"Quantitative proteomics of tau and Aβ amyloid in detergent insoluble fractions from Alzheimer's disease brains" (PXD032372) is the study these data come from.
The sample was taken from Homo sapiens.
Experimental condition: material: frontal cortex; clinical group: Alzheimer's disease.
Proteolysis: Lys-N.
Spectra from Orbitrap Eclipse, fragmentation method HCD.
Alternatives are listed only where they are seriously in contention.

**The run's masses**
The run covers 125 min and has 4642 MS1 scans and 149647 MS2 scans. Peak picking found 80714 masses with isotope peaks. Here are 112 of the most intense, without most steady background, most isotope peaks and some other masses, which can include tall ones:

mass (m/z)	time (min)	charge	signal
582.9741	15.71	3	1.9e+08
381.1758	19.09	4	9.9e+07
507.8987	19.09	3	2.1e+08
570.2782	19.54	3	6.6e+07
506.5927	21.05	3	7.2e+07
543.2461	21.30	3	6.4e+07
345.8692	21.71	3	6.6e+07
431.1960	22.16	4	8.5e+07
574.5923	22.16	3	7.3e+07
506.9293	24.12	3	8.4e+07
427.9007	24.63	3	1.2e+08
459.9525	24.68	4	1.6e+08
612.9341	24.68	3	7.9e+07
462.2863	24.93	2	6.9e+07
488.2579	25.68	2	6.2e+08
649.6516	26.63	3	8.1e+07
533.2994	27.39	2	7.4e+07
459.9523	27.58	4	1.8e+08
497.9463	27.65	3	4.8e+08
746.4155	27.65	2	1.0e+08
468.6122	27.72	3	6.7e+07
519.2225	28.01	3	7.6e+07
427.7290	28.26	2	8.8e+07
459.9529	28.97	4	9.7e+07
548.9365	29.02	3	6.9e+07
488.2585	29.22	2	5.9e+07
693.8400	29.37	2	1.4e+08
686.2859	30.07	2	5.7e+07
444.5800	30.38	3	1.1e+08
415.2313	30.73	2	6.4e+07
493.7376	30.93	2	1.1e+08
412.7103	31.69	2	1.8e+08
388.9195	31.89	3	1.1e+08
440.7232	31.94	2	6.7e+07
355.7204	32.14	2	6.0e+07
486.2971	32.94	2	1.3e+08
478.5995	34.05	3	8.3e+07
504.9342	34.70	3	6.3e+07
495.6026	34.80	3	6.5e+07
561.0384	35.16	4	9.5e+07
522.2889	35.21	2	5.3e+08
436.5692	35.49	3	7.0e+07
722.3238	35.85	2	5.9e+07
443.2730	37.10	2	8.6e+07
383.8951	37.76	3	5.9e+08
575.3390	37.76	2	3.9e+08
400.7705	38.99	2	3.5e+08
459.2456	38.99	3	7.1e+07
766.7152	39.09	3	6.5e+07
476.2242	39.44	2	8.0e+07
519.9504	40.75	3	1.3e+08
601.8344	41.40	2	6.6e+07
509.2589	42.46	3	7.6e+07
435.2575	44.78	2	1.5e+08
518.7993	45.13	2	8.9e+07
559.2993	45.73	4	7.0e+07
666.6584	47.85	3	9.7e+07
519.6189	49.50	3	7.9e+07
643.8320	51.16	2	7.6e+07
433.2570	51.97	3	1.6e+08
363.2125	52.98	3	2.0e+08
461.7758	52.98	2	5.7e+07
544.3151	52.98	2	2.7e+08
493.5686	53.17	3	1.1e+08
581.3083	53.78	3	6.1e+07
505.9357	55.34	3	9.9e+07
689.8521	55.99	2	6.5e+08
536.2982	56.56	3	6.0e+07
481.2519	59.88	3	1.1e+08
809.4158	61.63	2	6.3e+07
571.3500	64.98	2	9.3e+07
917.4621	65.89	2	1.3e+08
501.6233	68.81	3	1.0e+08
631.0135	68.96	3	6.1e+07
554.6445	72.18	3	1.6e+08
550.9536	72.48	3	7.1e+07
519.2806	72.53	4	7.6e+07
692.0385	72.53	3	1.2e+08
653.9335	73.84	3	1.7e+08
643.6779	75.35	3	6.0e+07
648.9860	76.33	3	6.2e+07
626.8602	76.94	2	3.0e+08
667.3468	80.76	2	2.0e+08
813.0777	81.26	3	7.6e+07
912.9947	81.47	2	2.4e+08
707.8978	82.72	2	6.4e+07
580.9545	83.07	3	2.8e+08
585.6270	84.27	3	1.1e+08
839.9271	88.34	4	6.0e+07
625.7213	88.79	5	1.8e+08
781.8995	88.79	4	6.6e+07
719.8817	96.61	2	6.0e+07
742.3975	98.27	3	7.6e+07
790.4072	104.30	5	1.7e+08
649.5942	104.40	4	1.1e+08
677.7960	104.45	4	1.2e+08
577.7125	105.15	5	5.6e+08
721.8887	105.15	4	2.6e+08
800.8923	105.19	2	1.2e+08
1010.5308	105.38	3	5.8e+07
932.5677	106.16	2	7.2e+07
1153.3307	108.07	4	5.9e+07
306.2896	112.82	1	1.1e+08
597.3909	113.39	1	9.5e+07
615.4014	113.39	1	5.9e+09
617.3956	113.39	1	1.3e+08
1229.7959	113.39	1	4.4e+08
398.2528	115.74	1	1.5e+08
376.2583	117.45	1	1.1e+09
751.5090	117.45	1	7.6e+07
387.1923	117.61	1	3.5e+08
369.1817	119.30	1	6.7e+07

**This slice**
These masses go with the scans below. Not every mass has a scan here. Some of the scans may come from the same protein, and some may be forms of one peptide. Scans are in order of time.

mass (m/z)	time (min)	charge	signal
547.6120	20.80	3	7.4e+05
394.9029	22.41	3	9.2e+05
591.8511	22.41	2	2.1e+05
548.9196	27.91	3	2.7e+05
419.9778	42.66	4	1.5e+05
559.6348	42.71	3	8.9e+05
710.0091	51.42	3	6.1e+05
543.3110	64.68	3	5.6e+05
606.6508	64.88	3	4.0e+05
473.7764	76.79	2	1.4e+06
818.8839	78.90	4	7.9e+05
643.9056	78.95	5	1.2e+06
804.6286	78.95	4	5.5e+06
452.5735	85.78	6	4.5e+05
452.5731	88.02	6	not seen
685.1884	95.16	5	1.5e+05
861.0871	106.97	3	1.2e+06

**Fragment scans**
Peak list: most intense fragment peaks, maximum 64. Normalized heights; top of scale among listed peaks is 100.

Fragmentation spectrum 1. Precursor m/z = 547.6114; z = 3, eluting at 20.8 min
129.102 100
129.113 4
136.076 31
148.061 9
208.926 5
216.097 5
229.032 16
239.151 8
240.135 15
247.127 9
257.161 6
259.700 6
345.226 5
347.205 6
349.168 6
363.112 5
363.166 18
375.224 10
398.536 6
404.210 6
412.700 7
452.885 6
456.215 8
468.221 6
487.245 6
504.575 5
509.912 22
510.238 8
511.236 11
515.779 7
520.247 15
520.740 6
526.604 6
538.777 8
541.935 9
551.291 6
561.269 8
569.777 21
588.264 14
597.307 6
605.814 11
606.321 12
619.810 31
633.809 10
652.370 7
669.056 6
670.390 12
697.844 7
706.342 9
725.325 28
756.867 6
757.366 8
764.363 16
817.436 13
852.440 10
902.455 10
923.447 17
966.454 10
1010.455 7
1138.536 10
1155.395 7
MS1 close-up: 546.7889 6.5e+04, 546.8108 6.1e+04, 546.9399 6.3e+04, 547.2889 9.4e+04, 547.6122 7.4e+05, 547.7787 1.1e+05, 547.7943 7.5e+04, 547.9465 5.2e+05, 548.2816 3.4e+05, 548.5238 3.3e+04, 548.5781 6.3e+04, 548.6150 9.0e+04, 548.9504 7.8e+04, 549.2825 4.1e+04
Best candidate: KTNEDHVSQVQKVE (99%)
From: IQ motif and SEC7 domain-containing protein 1 (IQSEC1, Q6DN90)
Fragment matches:
129.102 100 unassigned
129.113 4 unassigned
136.076 31 unassigned
148.061 9 y1
208.926 5 unassigned
216.097 5 unassigned
229.032 16 unassigned
239.151 8 unassigned
240.135 15 unassigned
247.127 9 y2
257.161 6 unassigned
259.700 6 unassigned
345.226 5 unassigned
347.205 6 unassigned
349.168 6 unassigned
363.112 5 unassigned
363.166 18 b6++
375.224 10 y3
398.536 6 unassigned
404.210 6 unassigned
412.700 7 b7++
452.885 6 unassigned
456.215 8 b8++
468.221 6 unassigned
487.245 6 unassigned
504.575 5 unassigned
509.912 22 unassigned
510.238 8 unassigned
511.236 11 b9-H2O++
515.779 7 unassigned
520.247 15 b9++
520.740 6 unassigned
526.604 6 unassigned
538.777 8 unassigned
541.935 9 prec-NH3+++
551.291 6 unassigned
561.269 8 b10-NH3++
569.777 21 b10++
588.264 14 b5
597.307 6 unassigned
605.814 11 unassigned
606.321 12 unassigned
619.810 31 unassigned
633.809 10 b11++
652.370 7 unassigned
669.056 6 unassigned
670.390 12 unassigned
697.844 7 b12++
706.342 9 y12++
725.325 28 b6
756.867 6 y13++
757.366 8 y13++ isotope
764.363 16 unassigned
817.436 13 y7
852.440 10 unassigned
902.455 10 unassigned
923.447 17 unassigned
966.454 10 unassigned
1010.455 7 unassigned
1138.536 10 b10
1155.395 7 unassigned

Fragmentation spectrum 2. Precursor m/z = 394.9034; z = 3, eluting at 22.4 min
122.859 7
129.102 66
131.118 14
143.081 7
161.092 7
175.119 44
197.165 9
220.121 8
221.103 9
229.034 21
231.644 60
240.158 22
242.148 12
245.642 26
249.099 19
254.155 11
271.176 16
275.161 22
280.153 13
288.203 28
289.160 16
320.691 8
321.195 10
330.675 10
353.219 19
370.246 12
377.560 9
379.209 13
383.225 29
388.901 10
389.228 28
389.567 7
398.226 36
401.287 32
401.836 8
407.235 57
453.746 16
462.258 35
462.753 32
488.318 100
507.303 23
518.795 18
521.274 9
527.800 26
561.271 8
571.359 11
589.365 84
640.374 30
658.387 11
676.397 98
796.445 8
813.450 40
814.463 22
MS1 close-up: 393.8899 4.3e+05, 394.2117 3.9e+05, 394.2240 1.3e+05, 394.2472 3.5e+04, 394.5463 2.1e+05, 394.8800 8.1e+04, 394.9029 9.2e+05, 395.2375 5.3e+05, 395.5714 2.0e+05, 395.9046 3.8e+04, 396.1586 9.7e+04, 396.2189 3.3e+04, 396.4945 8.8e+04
Best candidate: KLQHSTSILR (99%)
From: IQ motif and SEC7 domain-containing protein 1 (IQSEC1, Q6DN90)
Fragment matches:
122.859 7 unassigned
129.102 66 unassigned
131.118 14 unassigned
143.081 7 unassigned
161.092 7 unassigned
175.119 44 y1
197.165 9 unassigned
220.121 8 unassigned
221.103 9 unassigned
229.034 21 unassigned
231.644 60 unassigned
240.158 22 unassigned
242.148 12 int(LQ)
245.642 26 b4-NH3++
249.099 19 unassigned
254.155 11 b4++
271.176 16 y2-NH3
275.161 22 unassigned
280.153 13 unassigned
288.203 28 y2
289.160 16 b5-NH3++
320.691 8 unassigned
321.195 10 unassigned
330.675 10 unassigned
353.219 19 b3-NH3
370.246 12 b3
377.560 9 unassigned
379.209 13 int(LQH)
383.225 29 unassigned
388.901 10 prec-H2O+++
389.228 28 prec-NH3+++
389.567 7 unassigned
398.226 36 y7-H2O++
401.287 32 y3
401.836 8 unassigned
407.235 57 y7++
453.746 16 unassigned
462.258 35 y8-H2O++
462.753 32 y8-NH3++
488.318 100 y4
507.303 23 b4
518.795 18 y9-H2O++
521.274 9 unassigned
527.800 26 y9++
561.271 8 unassigned
571.359 11 y5-H2O
589.365 84 y5
640.374 30 unassigned
658.387 11 y6-H2O
676.397 98 y6
796.445 8 unassigned
813.450 40 y7
814.463 22 unassigned

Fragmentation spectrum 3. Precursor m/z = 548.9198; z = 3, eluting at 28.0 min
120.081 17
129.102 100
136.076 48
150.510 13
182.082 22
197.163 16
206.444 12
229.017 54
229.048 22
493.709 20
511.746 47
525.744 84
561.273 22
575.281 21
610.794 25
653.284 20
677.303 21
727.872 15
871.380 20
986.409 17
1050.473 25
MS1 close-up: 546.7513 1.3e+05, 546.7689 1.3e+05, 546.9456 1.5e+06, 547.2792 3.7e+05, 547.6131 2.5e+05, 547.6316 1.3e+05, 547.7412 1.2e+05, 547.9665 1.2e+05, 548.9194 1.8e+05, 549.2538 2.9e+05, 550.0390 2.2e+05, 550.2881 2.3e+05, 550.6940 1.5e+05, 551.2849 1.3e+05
Best candidate: KTRC[Carbamidomethyl]TSC[Carbamidomethyl]GVVAENY (90%)
From: NAD-dependent protein deacylase sirtuin-5, mitochondrial (SIRT5, Q9NXA8)
Fragment matches:
120.081 17 unassigned
129.102 100 unassigned
136.076 48 immonium Y
150.510 13 unassigned
182.082 22 y1
197.163 16 unassigned
206.444 12 unassigned
229.017 54 unassigned
229.048 22 unassigned
493.709 20 unassigned
511.746 47 unassigned
525.744 84 b9++
561.273 22 unassigned
575.281 21 b10++
610.794 25 b11++
653.284 20 unassigned
677.303 21 y6-NH3
727.872 15 unassigned
871.380 20 unassigned
986.409 17 unassigned
1050.473 25 b9

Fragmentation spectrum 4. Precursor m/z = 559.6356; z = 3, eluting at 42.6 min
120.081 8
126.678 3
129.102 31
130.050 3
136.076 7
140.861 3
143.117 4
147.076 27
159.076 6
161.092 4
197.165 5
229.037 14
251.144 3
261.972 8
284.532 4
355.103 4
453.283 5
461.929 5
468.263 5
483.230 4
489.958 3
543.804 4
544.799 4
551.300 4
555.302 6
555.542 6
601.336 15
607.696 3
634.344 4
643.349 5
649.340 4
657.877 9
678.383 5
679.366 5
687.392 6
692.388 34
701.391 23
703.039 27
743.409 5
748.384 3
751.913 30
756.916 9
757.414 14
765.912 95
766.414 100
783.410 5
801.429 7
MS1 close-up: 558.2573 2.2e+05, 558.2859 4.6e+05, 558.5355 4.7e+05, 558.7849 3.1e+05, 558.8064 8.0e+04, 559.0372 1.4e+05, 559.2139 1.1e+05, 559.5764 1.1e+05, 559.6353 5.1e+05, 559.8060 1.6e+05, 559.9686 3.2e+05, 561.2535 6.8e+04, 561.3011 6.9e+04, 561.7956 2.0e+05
Best candidate: KRSALSSSLRDLSEAG (90%)
From: IQ motif and SEC7 domain-containing protein 1 (IQSEC1, Q6DN90)
Fragment matches:
120.081 8 unassigned
126.678 3 unassigned
129.102 31 unassigned
130.050 3 unassigned
136.076 7 unassigned
140.861 3 unassigned
143.117 4 unassigned
147.076 27 y2
159.076 6 unassigned
161.092 4 unassigned
197.165 5 unassigned
229.037 14 unassigned
251.144 3 unassigned
261.972 8 unassigned
284.532 4 unassigned
355.103 4 unassigned
453.283 5 unassigned
461.929 5 unassigned
468.263 5 unassigned
483.230 4 unassigned
489.958 3 unassigned
543.804 4 unassigned
544.799 4 unassigned
551.300 4 unassigned
555.302 6 unassigned
555.542 6 unassigned
601.336 15 b11++
607.696 3 unassigned
634.344 4 unassigned
643.349 5 unassigned
649.340 4 unassigned
657.877 9 b12++
678.383 5 unassigned
679.366 5 unassigned
687.392 6 unassigned
692.388 34 b13-H2O++
701.391 23 b13++
703.039 27 unassigned
743.409 5 unassigned
748.384 3 unassigned
751.913 30 unassigned
756.916 9 unassigned
757.414 14 unassigned
765.912 95 b14++
766.414 100 b14++ isotope
783.410 5 unassigned
801.429 7 b15++

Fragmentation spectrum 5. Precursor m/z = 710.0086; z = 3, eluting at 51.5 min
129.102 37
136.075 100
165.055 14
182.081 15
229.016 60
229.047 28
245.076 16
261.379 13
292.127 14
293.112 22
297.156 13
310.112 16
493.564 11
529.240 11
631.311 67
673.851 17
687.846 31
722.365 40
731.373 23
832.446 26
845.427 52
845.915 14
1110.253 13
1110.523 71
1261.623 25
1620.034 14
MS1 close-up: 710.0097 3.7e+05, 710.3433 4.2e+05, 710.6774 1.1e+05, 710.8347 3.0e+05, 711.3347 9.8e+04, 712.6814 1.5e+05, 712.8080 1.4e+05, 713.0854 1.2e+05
Best candidate: KRTGSNISGASSDISLDEQY (90%)
From: Oxysterol-binding protein 1 (OSBP, P22059)
Fragment matches:
129.102 37 unassigned
136.075 100 immonium Y
165.055 14 unassigned
182.081 15 y1
229.016 60 unassigned
229.047 28 unassigned
245.076 16 int(DE)
261.379 13 unassigned
292.127 14 y2-H2O
293.112 22 y2-NH3
297.156 13 unassigned
310.112 16 unassigned
493.564 11 unassigned
529.240 11 unassigned
631.311 67 b13++
673.851 17 unassigned
687.846 31 b14++
722.365 40 b15-H2O++
731.373 23 b15++
832.446 26 unassigned
845.427 52 b17++
845.915 14 unassigned
1110.253 13 unassigned
1110.523 71 unassigned
1261.623 25 b13
1620.034 14 unassigned

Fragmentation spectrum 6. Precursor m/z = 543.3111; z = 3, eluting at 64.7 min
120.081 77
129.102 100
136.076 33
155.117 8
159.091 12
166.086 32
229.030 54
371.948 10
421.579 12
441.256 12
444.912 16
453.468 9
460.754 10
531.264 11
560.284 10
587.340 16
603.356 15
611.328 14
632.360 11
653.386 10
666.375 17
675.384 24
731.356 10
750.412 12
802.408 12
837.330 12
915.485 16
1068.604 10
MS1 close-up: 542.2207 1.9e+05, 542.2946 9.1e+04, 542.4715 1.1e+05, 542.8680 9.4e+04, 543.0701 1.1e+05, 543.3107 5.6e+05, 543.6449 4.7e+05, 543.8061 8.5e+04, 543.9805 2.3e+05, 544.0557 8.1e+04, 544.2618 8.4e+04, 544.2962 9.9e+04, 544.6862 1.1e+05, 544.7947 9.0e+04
Best candidate: KAGTKNLLEIHGSLF (99%)
From: NAD-dependent protein deacylase sirtuin-5, mitochondrial (SIRT5, Q9NXA8)
Fragment matches:
120.081 77 b3-H2O++
129.102 100 unassigned
136.076 33 unassigned
155.117 8 unassigned
159.091 12 unassigned
166.086 32 y1
229.030 54 unassigned
371.948 10 unassigned
421.579 12 unassigned
441.256 12 unassigned
444.912 16 unassigned
453.468 9 unassigned
460.754 10 unassigned
531.264 11 unassigned
560.284 10 y5
587.340 16 unassigned
603.356 15 b11++
611.328 14 unassigned
632.360 11 unassigned
653.386 10 unassigned
666.375 17 b13-H2O++
675.384 24 b13++
731.356 10 unassigned
750.412 12 y14++
802.408 12 y7
837.330 12 unassigned
915.485 16 y8
1068.604 10 unassigned

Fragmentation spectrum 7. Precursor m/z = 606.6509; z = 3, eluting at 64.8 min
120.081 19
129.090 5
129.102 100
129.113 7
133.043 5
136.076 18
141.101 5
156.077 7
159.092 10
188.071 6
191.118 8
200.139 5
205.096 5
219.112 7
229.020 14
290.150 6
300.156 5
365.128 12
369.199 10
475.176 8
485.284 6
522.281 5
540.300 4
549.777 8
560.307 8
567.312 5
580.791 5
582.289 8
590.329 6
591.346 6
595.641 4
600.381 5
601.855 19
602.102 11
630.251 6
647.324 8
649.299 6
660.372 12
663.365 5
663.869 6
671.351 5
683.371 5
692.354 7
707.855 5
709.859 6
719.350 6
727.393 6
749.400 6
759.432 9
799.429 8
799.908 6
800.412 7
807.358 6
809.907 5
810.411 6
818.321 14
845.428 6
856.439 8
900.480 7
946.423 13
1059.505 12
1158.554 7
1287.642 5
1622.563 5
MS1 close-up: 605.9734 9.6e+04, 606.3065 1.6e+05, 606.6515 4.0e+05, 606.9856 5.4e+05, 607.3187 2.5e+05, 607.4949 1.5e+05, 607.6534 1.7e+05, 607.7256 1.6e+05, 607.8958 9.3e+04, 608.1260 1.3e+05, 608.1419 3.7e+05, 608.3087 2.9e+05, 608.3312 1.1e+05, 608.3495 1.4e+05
Best candidate: KAFALEVIKSTHQC[Carbamidomethyl]W (99%)
From: Inorganic pyrophosphatase 2, mitochondrial (PPA2, Q9H2U2)
Fragment matches:
120.081 19 immonium F
129.090 5 unassigned
129.102 100 unassigned
129.113 7 unassigned
133.043 5 immonium C(cam)
136.076 18 unassigned
141.101 5 unassigned
156.077 7 unassigned
159.092 10 immonium W
188.071 6 unassigned
191.118 8 unassigned
200.139 5 b2
205.096 5 y1
219.112 7 unassigned
229.020 14 unassigned
290.150 6 int(AFA)
300.156 5 unassigned
365.128 12 y2
369.199 10 unassigned
475.176 8 y3-H2O
485.284 6 unassigned
522.281 5 unassigned
540.300 4 unassigned
549.777 8 unassigned
560.307 8 unassigned
567.312 5 unassigned
580.791 5 unassigned
582.289 8 unassigned
590.329 6 unassigned
591.346 6 unassigned
595.641 4 unassigned
600.381 5 unassigned
601.855 19 unassigned
602.102 11 unassigned
630.251 6 y4
647.324 8 unassigned
649.299 6 unassigned
660.372 12 b6
663.365 5 unassigned
663.869 6 unassigned
671.351 5 unassigned
683.371 5 unassigned
692.354 7 y11-NH3++
707.855 5 unassigned
709.859 6 unassigned
719.350 6 unassigned
727.393 6 unassigned
749.400 6 unassigned
759.432 9 b7
799.429 8 unassigned
799.908 6 unassigned
800.412 7 unassigned
807.358 6 unassigned
809.907 5 y13++
810.411 6 y13++ isotope
818.321 14 y6
845.428 6 y14++
856.439 8 unassigned
900.480 7 unassigned
946.423 13 y7
1059.505 12 y8
1158.554 7 y9
1287.642 5 unassigned
1622.563 5 unassigned

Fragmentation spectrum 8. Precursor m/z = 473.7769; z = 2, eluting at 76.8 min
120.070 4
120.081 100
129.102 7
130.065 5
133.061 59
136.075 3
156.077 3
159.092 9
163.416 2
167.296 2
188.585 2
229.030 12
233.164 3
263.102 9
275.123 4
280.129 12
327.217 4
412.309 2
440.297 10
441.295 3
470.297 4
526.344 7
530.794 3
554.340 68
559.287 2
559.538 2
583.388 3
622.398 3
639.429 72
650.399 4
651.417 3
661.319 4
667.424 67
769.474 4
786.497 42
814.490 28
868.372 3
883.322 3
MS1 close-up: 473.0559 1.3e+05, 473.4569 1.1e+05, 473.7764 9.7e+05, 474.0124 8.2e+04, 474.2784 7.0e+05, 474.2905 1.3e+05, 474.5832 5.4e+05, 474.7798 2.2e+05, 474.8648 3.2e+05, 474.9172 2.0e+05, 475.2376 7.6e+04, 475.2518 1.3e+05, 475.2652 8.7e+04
Best candidate: RIGLNLFN (95%)
From: IQ motif and SEC7 domain-containing protein 1 (IQSEC1, Q6DN90) (or a close relative)
Fragment matches:
120.070 4 unassigned
120.081 100 immonium F
129.102 7 unassigned
130.065 5 unassigned
133.061 59 y1
136.075 3 unassigned
156.077 3 unassigned
159.092 9 unassigned
163.416 2 unassigned
167.296 2 unassigned
188.585 2 unassigned
229.030 12 unassigned
233.164 3 unassigned
263.102 9 y2-NH3
275.123 4 unassigned
280.129 12 y2
327.217 4 b3
412.309 2 unassigned
440.297 10 b4
441.295 3 unassigned
470.297 4 unassigned
526.344 7 a5
530.794 3 unassigned
554.340 68 b5
559.287 2 unassigned
559.538 2 unassigned
583.388 3 unassigned
622.398 3 unassigned
639.429 72 a6
650.399 4 b6-NH3
651.417 3 unassigned
661.319 4 unassigned
667.424 67 b6
769.474 4 unassigned
786.497 42 a7
814.490 28 b7
868.372 3 unassigned
883.322 3 unassigned

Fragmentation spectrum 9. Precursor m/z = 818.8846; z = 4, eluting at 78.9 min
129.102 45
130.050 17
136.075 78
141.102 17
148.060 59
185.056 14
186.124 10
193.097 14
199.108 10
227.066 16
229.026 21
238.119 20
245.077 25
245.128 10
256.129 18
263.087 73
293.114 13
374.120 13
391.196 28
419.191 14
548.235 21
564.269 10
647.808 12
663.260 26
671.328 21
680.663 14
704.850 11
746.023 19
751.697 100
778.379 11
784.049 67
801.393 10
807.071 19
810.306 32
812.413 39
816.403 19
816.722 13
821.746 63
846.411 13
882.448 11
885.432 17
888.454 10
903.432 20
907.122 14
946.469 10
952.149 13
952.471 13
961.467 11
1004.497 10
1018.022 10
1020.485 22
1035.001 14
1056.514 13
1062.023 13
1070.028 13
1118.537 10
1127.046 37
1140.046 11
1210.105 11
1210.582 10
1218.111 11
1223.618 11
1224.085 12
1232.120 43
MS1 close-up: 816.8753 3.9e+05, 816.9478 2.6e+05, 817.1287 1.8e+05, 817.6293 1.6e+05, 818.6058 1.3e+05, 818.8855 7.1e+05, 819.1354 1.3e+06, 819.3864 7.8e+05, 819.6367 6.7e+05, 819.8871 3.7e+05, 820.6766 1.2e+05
Best candidate: KPFPWGD[Carbamidomethyl]GNHTLFHNPHVNPLPTGYEDE (15%); KPFPWGDGNH[Carbamidomethyl]TLFHNPHVNPLPTGYEDE (10%); K[Carbamidomethyl]PFPWGDGNHTLFHNPHVNPLPTGYEDE (5%); none of these (70%)
The site of the modification is ambiguous.
From: Cytochrome c oxidase subunit 6A1, mitochondrial (COX6A1, P12074), if the peptide is right
Fragment matches (first sequence):
129.102 45 unassigned
130.050 17 y1-H2O
136.075 78 immonium Y
141.102 17 unassigned
148.060 59 y1
185.056 14 unassigned
186.124 10 unassigned
193.097 14 unassigned
199.108 10 int(PT)
227.066 16 unassigned
229.026 21 unassigned
238.119 20 int(PTG-H2O)
245.077 25 y2-H2O
245.128 10 int(PF)
256.129 18 int(PTG)
263.087 73 y2
293.114 13 int(YE)
374.120 13 y3-H2O
391.196 28 unassigned
419.191 14 int(PTGY)
548.235 21 int(PTGYE)
564.269 10 unassigned
647.808 12 b11++
663.260 26 int(PTGYED)
671.328 21 unassigned
680.663 14 b17+++
704.850 11 unassigned
746.023 19 unassigned
751.697 100 b19+++
778.379 11 unassigned
784.049 67 b20+++
801.393 10 unassigned
807.071 19 unassigned
810.306 32 y7
812.413 39 unassigned
816.403 19 unassigned
816.722 13 unassigned
821.746 63 b21+++
846.411 13 b14++
882.448 11 unassigned
885.432 17 b7
888.454 10 unassigned
903.432 20 b15++
907.122 14 unassigned
946.469 10 unassigned
952.149 13 unassigned
952.471 13 unassigned
961.467 11 unassigned
1004.497 10 unassigned
1018.022 10 unassigned
1020.485 22 b17++
1035.001 14 unassigned
1056.514 13 unassigned
1062.023 13 unassigned
1070.028 13 b18++
1118.537 10 b19-NH3++
1127.046 37 b19++
1140.046 11 unassigned
1210.105 11 unassigned
1210.582 10 unassigned
1218.111 11 unassigned
1223.618 11 b21-NH3++
1224.085 12 unassigned
1232.120 43 b21++

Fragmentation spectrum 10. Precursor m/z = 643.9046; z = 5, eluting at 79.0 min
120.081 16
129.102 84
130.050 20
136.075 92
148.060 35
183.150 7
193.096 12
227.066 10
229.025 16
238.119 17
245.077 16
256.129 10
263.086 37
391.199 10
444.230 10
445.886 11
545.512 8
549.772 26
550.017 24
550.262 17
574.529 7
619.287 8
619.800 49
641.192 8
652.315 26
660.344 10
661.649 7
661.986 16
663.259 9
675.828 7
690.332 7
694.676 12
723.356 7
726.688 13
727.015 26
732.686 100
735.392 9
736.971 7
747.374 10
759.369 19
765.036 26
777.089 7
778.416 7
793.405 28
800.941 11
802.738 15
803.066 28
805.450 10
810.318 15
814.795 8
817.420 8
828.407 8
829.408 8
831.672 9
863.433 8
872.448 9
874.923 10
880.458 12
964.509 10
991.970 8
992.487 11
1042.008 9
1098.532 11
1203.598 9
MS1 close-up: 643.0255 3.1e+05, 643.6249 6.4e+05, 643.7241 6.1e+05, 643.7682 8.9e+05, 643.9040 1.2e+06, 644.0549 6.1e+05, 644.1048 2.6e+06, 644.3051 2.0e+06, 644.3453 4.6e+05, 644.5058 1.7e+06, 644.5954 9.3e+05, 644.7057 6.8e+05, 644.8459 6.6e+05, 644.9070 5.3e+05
Best candidate: KPFPWGDGNHTLFHNPHVNPLPTGYEDE (90%)
From: Cytochrome c oxidase subunit 6A1, mitochondrial (COX6A1, P12074)
Fragment matches:
120.081 16 immonium F
129.102 84 unassigned
130.050 20 y1-H2O
136.075 92 immonium Y
148.060 35 y1
183.150 7 unassigned
193.096 12 unassigned
227.066 10 unassigned
229.025 16 unassigned
238.119 17 int(PTG-H2O)
245.077 16 y2-H2O
256.129 10 int(PTG)
263.086 37 y2
391.199 10 unassigned
444.230 10 unassigned
445.886 11 unassigned
545.512 8 unassigned
549.772 26 unassigned
550.017 24 unassigned
550.262 17 unassigned
574.529 7 unassigned
619.287 8 b11++
619.800 49 unassigned
641.192 8 unassigned
652.315 26 unassigned
660.344 10 unassigned
661.649 7 b17+++
661.986 16 unassigned
663.259 9 int(PTGYED)
675.828 7 b12++
690.332 7 unassigned
694.676 12 b18+++
723.356 7 unassigned
726.688 13 unassigned
727.015 26 unassigned
732.686 100 b19+++
735.392 9 unassigned
736.971 7 unassigned
747.374 10 unassigned
759.369 19 unassigned
765.036 26 b20+++
777.089 7 unassigned
778.416 7 unassigned
793.405 28 unassigned
800.941 11 unassigned
802.738 15 b21+++
803.066 28 b21+++ isotope
805.450 10 unassigned
810.318 15 y7
814.795 8 unassigned
817.420 8 unassigned
828.407 8 b7
829.408 8 b7 isotope
831.672 9 unassigned
863.433 8 unassigned
872.448 9 unassigned
874.923 10 b15++
880.458 12 unassigned
964.509 10 unassigned
991.970 8 b17++
992.487 11 unassigned
1042.008 9 unassigned
1098.532 11 b19++
1203.598 9 b21++

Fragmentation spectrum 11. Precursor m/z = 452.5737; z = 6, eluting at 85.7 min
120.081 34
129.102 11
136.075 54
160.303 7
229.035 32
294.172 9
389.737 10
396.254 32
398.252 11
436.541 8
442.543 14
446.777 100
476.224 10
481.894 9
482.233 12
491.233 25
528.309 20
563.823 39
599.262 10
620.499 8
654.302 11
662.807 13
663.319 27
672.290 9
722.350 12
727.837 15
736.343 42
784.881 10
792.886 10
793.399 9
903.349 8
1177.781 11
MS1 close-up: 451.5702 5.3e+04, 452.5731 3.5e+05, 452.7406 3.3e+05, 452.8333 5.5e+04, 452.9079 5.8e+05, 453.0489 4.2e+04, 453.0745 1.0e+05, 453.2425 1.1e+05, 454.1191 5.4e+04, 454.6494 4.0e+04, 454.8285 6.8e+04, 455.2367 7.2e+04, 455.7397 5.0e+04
Best candidate: KSHHGEHERPEFIAYPHLRIRT (90%)
From: Cytochrome c oxidase subunit 6A1, mitochondrial (COX6A1, P12074)
Fragment matches:
120.081 34 immonium F
129.102 11 unassigned
136.075 54 immonium Y
160.303 7 unassigned
229.035 32 unassigned
294.172 9 unassigned
389.737 10 y6-NH3++
396.254 32 unassigned
398.252 11 y6++
436.541 8 unassigned
442.543 14 unassigned
446.777 100 y7++
476.224 10 unassigned
481.894 9 unassigned
482.233 12 unassigned
491.233 25 b12+++
528.309 20 y8++
563.823 39 y9++
599.262 10 unassigned
620.499 8 unassigned
654.302 11 b11-NH3++
662.807 13 b11++
663.319 27 unassigned
672.290 9 unassigned
722.350 12 unassigned
727.837 15 b12-NH3++
736.343 42 b12++
784.881 10 unassigned
792.886 10 b13++
793.399 9 unassigned
903.349 8 unassigned
1177.781 11 unassigned

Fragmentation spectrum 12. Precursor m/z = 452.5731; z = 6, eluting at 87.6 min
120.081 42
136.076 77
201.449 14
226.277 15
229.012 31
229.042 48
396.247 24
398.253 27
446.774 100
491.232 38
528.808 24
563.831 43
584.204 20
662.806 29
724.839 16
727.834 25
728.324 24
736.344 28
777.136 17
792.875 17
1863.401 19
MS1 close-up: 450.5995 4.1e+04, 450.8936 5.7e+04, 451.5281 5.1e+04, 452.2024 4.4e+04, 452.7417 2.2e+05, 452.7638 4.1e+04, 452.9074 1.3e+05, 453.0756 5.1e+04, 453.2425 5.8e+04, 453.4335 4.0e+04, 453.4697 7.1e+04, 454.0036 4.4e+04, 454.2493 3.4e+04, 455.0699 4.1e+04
Same precursor as scan 11, but 2 min later. Recurring here: that scan's b11++, b12++, b12+++, b13++, y6++, y7++ and y9++.
Best candidate: KSHHGEHERPEFIAYPHLRIRT (60%); none of these (40%)
From: Cytochrome c oxidase subunit 6A1, mitochondrial (COX6A1, P12074), if the peptide is right
Fragment matches:
120.081 42 immonium F
136.076 77 immonium Y
201.449 14 unassigned
226.277 15 unassigned
229.012 31 unassigned
229.042 48 unassigned
396.247 24 unassigned
398.253 27 y6++
446.774 100 y7++
491.232 38 b12+++
528.808 24 unassigned
563.831 43 y9++
584.204 20 unassigned
662.806 29 b11++
724.839 16 unassigned
727.834 25 b12-NH3++
728.324 24 unassigned
736.344 28 b12++
777.136 17 unassigned
792.875 17 b13++
1863.401 19 unassigned

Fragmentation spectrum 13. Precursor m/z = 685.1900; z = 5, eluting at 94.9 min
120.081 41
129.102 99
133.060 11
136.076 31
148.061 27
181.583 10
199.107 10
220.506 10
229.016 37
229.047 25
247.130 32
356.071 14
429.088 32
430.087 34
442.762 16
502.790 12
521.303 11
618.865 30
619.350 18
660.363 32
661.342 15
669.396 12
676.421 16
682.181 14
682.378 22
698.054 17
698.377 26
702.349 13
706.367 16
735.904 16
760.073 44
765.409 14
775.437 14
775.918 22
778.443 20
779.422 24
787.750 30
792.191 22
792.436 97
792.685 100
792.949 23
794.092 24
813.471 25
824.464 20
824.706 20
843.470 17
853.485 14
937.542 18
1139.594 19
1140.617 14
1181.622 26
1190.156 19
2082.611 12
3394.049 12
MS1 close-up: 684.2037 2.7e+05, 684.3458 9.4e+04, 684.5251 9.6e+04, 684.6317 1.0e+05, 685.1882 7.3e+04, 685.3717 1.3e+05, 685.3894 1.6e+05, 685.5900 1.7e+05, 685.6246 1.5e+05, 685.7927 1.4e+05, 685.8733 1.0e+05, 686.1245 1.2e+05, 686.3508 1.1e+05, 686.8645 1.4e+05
Best candidate: KKPEKGVQYLIERGFVPDTPVGVAHFLLQR (60%); none of these (40%)
From: IQ motif and SEC7 domain-containing protein 1 (IQSEC1, Q6DN90), if the peptide is right
Fragment matches:
120.081 41 immonium F
129.102 99 b2++
133.060 11 unassigned
136.076 31 immonium Y
148.061 27 unassigned
181.583 10 unassigned
199.107 10 unassigned
220.506 10 unassigned
229.016 37 unassigned
229.047 25 unassigned
247.130 32 unassigned
356.071 14 unassigned
429.088 32 unassigned
430.087 34 unassigned
442.762 16 y7++
502.790 12 unassigned
521.303 11 b9-NH3++
618.865 30 y11++
619.350 18 unassigned
660.363 32 unassigned
661.342 15 unassigned
669.396 12 y12++
676.421 16 y5
682.181 14 unassigned
682.378 22 unassigned
698.054 17 unassigned
698.377 26 unassigned
702.349 13 unassigned
706.367 16 unassigned
735.904 16 unassigned
760.073 44 unassigned
765.409 14 unassigned
775.437 14 y14++
775.918 22 unassigned
778.443 20 unassigned
779.422 24 unassigned
787.750 30 unassigned
792.191 22 unassigned
792.436 97 unassigned
792.685 100 unassigned
792.949 23 unassigned
794.092 24 unassigned
813.471 25 y6
824.464 20 unassigned
824.706 20 unassigned
843.470 17 unassigned
853.485 14 unassigned
937.542 18 unassigned
1139.594 19 unassigned
1140.617 14 unassigned
1181.622 26 unassigned
1190.156 19 unassigned
2082.611 12 unassigned
3394.049 12 unassigned

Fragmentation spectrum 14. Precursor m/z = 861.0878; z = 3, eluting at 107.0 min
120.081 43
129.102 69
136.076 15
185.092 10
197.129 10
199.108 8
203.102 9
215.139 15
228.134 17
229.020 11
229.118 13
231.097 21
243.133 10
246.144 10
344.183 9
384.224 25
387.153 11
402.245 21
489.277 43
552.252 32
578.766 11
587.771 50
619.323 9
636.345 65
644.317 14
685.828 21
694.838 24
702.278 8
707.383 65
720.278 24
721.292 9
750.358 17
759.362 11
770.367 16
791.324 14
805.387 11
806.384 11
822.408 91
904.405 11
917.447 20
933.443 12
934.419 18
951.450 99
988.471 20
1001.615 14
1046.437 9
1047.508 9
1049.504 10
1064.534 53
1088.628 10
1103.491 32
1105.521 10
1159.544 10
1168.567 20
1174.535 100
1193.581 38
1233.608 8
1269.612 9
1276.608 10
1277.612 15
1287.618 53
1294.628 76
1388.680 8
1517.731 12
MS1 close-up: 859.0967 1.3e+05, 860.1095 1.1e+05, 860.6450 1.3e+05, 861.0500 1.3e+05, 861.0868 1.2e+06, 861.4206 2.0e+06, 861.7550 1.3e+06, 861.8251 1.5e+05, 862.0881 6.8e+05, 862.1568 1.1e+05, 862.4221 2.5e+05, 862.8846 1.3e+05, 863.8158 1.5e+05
Best candidate: KSPAPSSDFADAITELEDAFSRQV (99%)
From: IQ motif and SEC7 domain-containing protein 1 (IQSEC1, Q6DN90)
Fragment matches:
120.081 43 immonium F
129.102 69 unassigned
136.076 15 unassigned
185.092 10 int(SP)
197.129 10 int(IT-H2O)
199.108 8 b2-NH3
203.102 9 int(TE-CO)
215.139 15 int(IT)
228.134 17 y2-H2O
229.020 11 unassigned
229.118 13 y2-NH3
231.097 21 int(TE)
243.133 10 int(EL)
246.144 10 y2
344.183 9 int(ITE)
384.224 25 b4
387.153 11 int(PSSD)
402.245 21 y3
489.277 43 y4
552.252 32 b11++
578.766 11 b12-H2O++
587.771 50 b12++
619.323 9 y5-NH3
636.345 65 y5
644.317 14 b13++
685.828 21 b14-H2O++
694.838 24 b14++
702.278 8 unassigned
707.383 65 y6
720.278 24 unassigned
721.292 9 unassigned
750.358 17 b15-H2O++
759.362 11 b15++
770.367 16 b8
791.324 14 unassigned
805.387 11 y7-NH3
806.384 11 y7-NH3 isotope
822.408 91 y7
904.405 11 unassigned
917.447 20 unassigned
933.443 12 y8-H2O
934.419 18 y8-NH3
951.450 99 y8
988.471 20 b10
1001.615 14 unassigned
1046.437 9 unassigned
1047.508 9 y9-NH3
1049.504 10 unassigned
1064.534 53 y9
1088.628 10 unassigned
1103.491 32 b11
1105.521 10 unassigned
1159.544 10 b22-H2O++
1168.567 20 unassigned
1174.535 100 b12
1193.581 38 y10
1233.608 8 unassigned
1269.612 9 b13-H2O
1276.608 10 y11-H2O
1277.612 15 y11-H2O isotope
1287.618 53 b13
1294.628 76 y11
1388.680 8 unassigned
1517.731 12 unassigned

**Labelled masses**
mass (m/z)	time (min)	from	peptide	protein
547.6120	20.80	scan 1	KTNEDHVSQVQKVE	IQSEC1
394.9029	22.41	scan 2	KLQHSTSILR	IQSEC1
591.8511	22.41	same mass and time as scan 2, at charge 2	KLQHSTSILR	IQSEC1
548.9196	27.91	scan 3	KTRC[Carbamidomethyl]TSC[Carbamidomethyl]GVVAENY	SIRT5
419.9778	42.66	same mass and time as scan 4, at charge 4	KRSALSSSLRDLSEAG	IQSEC1
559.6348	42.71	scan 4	KRSALSSSLRDLSEAG	IQSEC1
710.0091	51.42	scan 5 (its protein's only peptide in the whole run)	KRTGSNISGASSDISLDEQY	OSBP (rests on one peptide)
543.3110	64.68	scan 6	KAGTKNLLEIHGSLF	SIRT5
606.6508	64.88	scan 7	KAFALEVIKSTHQC[Carbamidomethyl]W	PPA2
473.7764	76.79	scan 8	RIGLNLFN	IQSEC1 (or a close relative)
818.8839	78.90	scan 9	KPFPWGD[Carbamidomethyl]GNHTLFHNPHVNPLPTGYEDE (only a guess)	COX6A1, if the peptide is right
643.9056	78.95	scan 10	KPFPWGDGNHTLFHNPHVNPLPTGYEDE	COX6A1
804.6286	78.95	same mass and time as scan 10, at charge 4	KPFPWGDGNHTLFHNPHVNPLPTGYEDE	COX6A1
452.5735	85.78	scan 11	KSHHGEHERPEFIAYPHLRIRT	COX6A1
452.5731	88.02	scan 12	KSHHGEHERPEFIAYPHLRIRT (uncertain)	COX6A1, if the peptide is right
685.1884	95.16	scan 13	KKPEKGVQYLIERGFVPDTPVGVAHFLLQR (uncertain)	IQSEC1, if the peptide is right
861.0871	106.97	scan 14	KSPAPSSDFADAITELEDAFSRQV	IQSEC1

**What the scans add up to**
- Scans 1, 2, 4, 8 and 14: 5 peptides of IQ motif and SEC7 domain-containing protein 1 (IQSEC1, Q6DN90). These scans cover residues 83-92, 224-247, 529-536, 713-726 and 918-933 of its 963 residues. 1 of the peptides could also come from a close relative. Scan 13 may belong here too.
- Scans 3 and 6: 2 peptides of NAD-dependent protein deacylase sirtuin-5, mitochondrial (SIRT5, Q9NXA8). These scans cover residues 148-176 of its 310 residues.
- Scans 10 and 11: 2 peptides of Cytochrome c oxidase subunit 6A1, mitochondrial (COX6A1, P12074). These scans cover residues 60-109 of its 109 residues. Scans 9 and 12 may belong here too.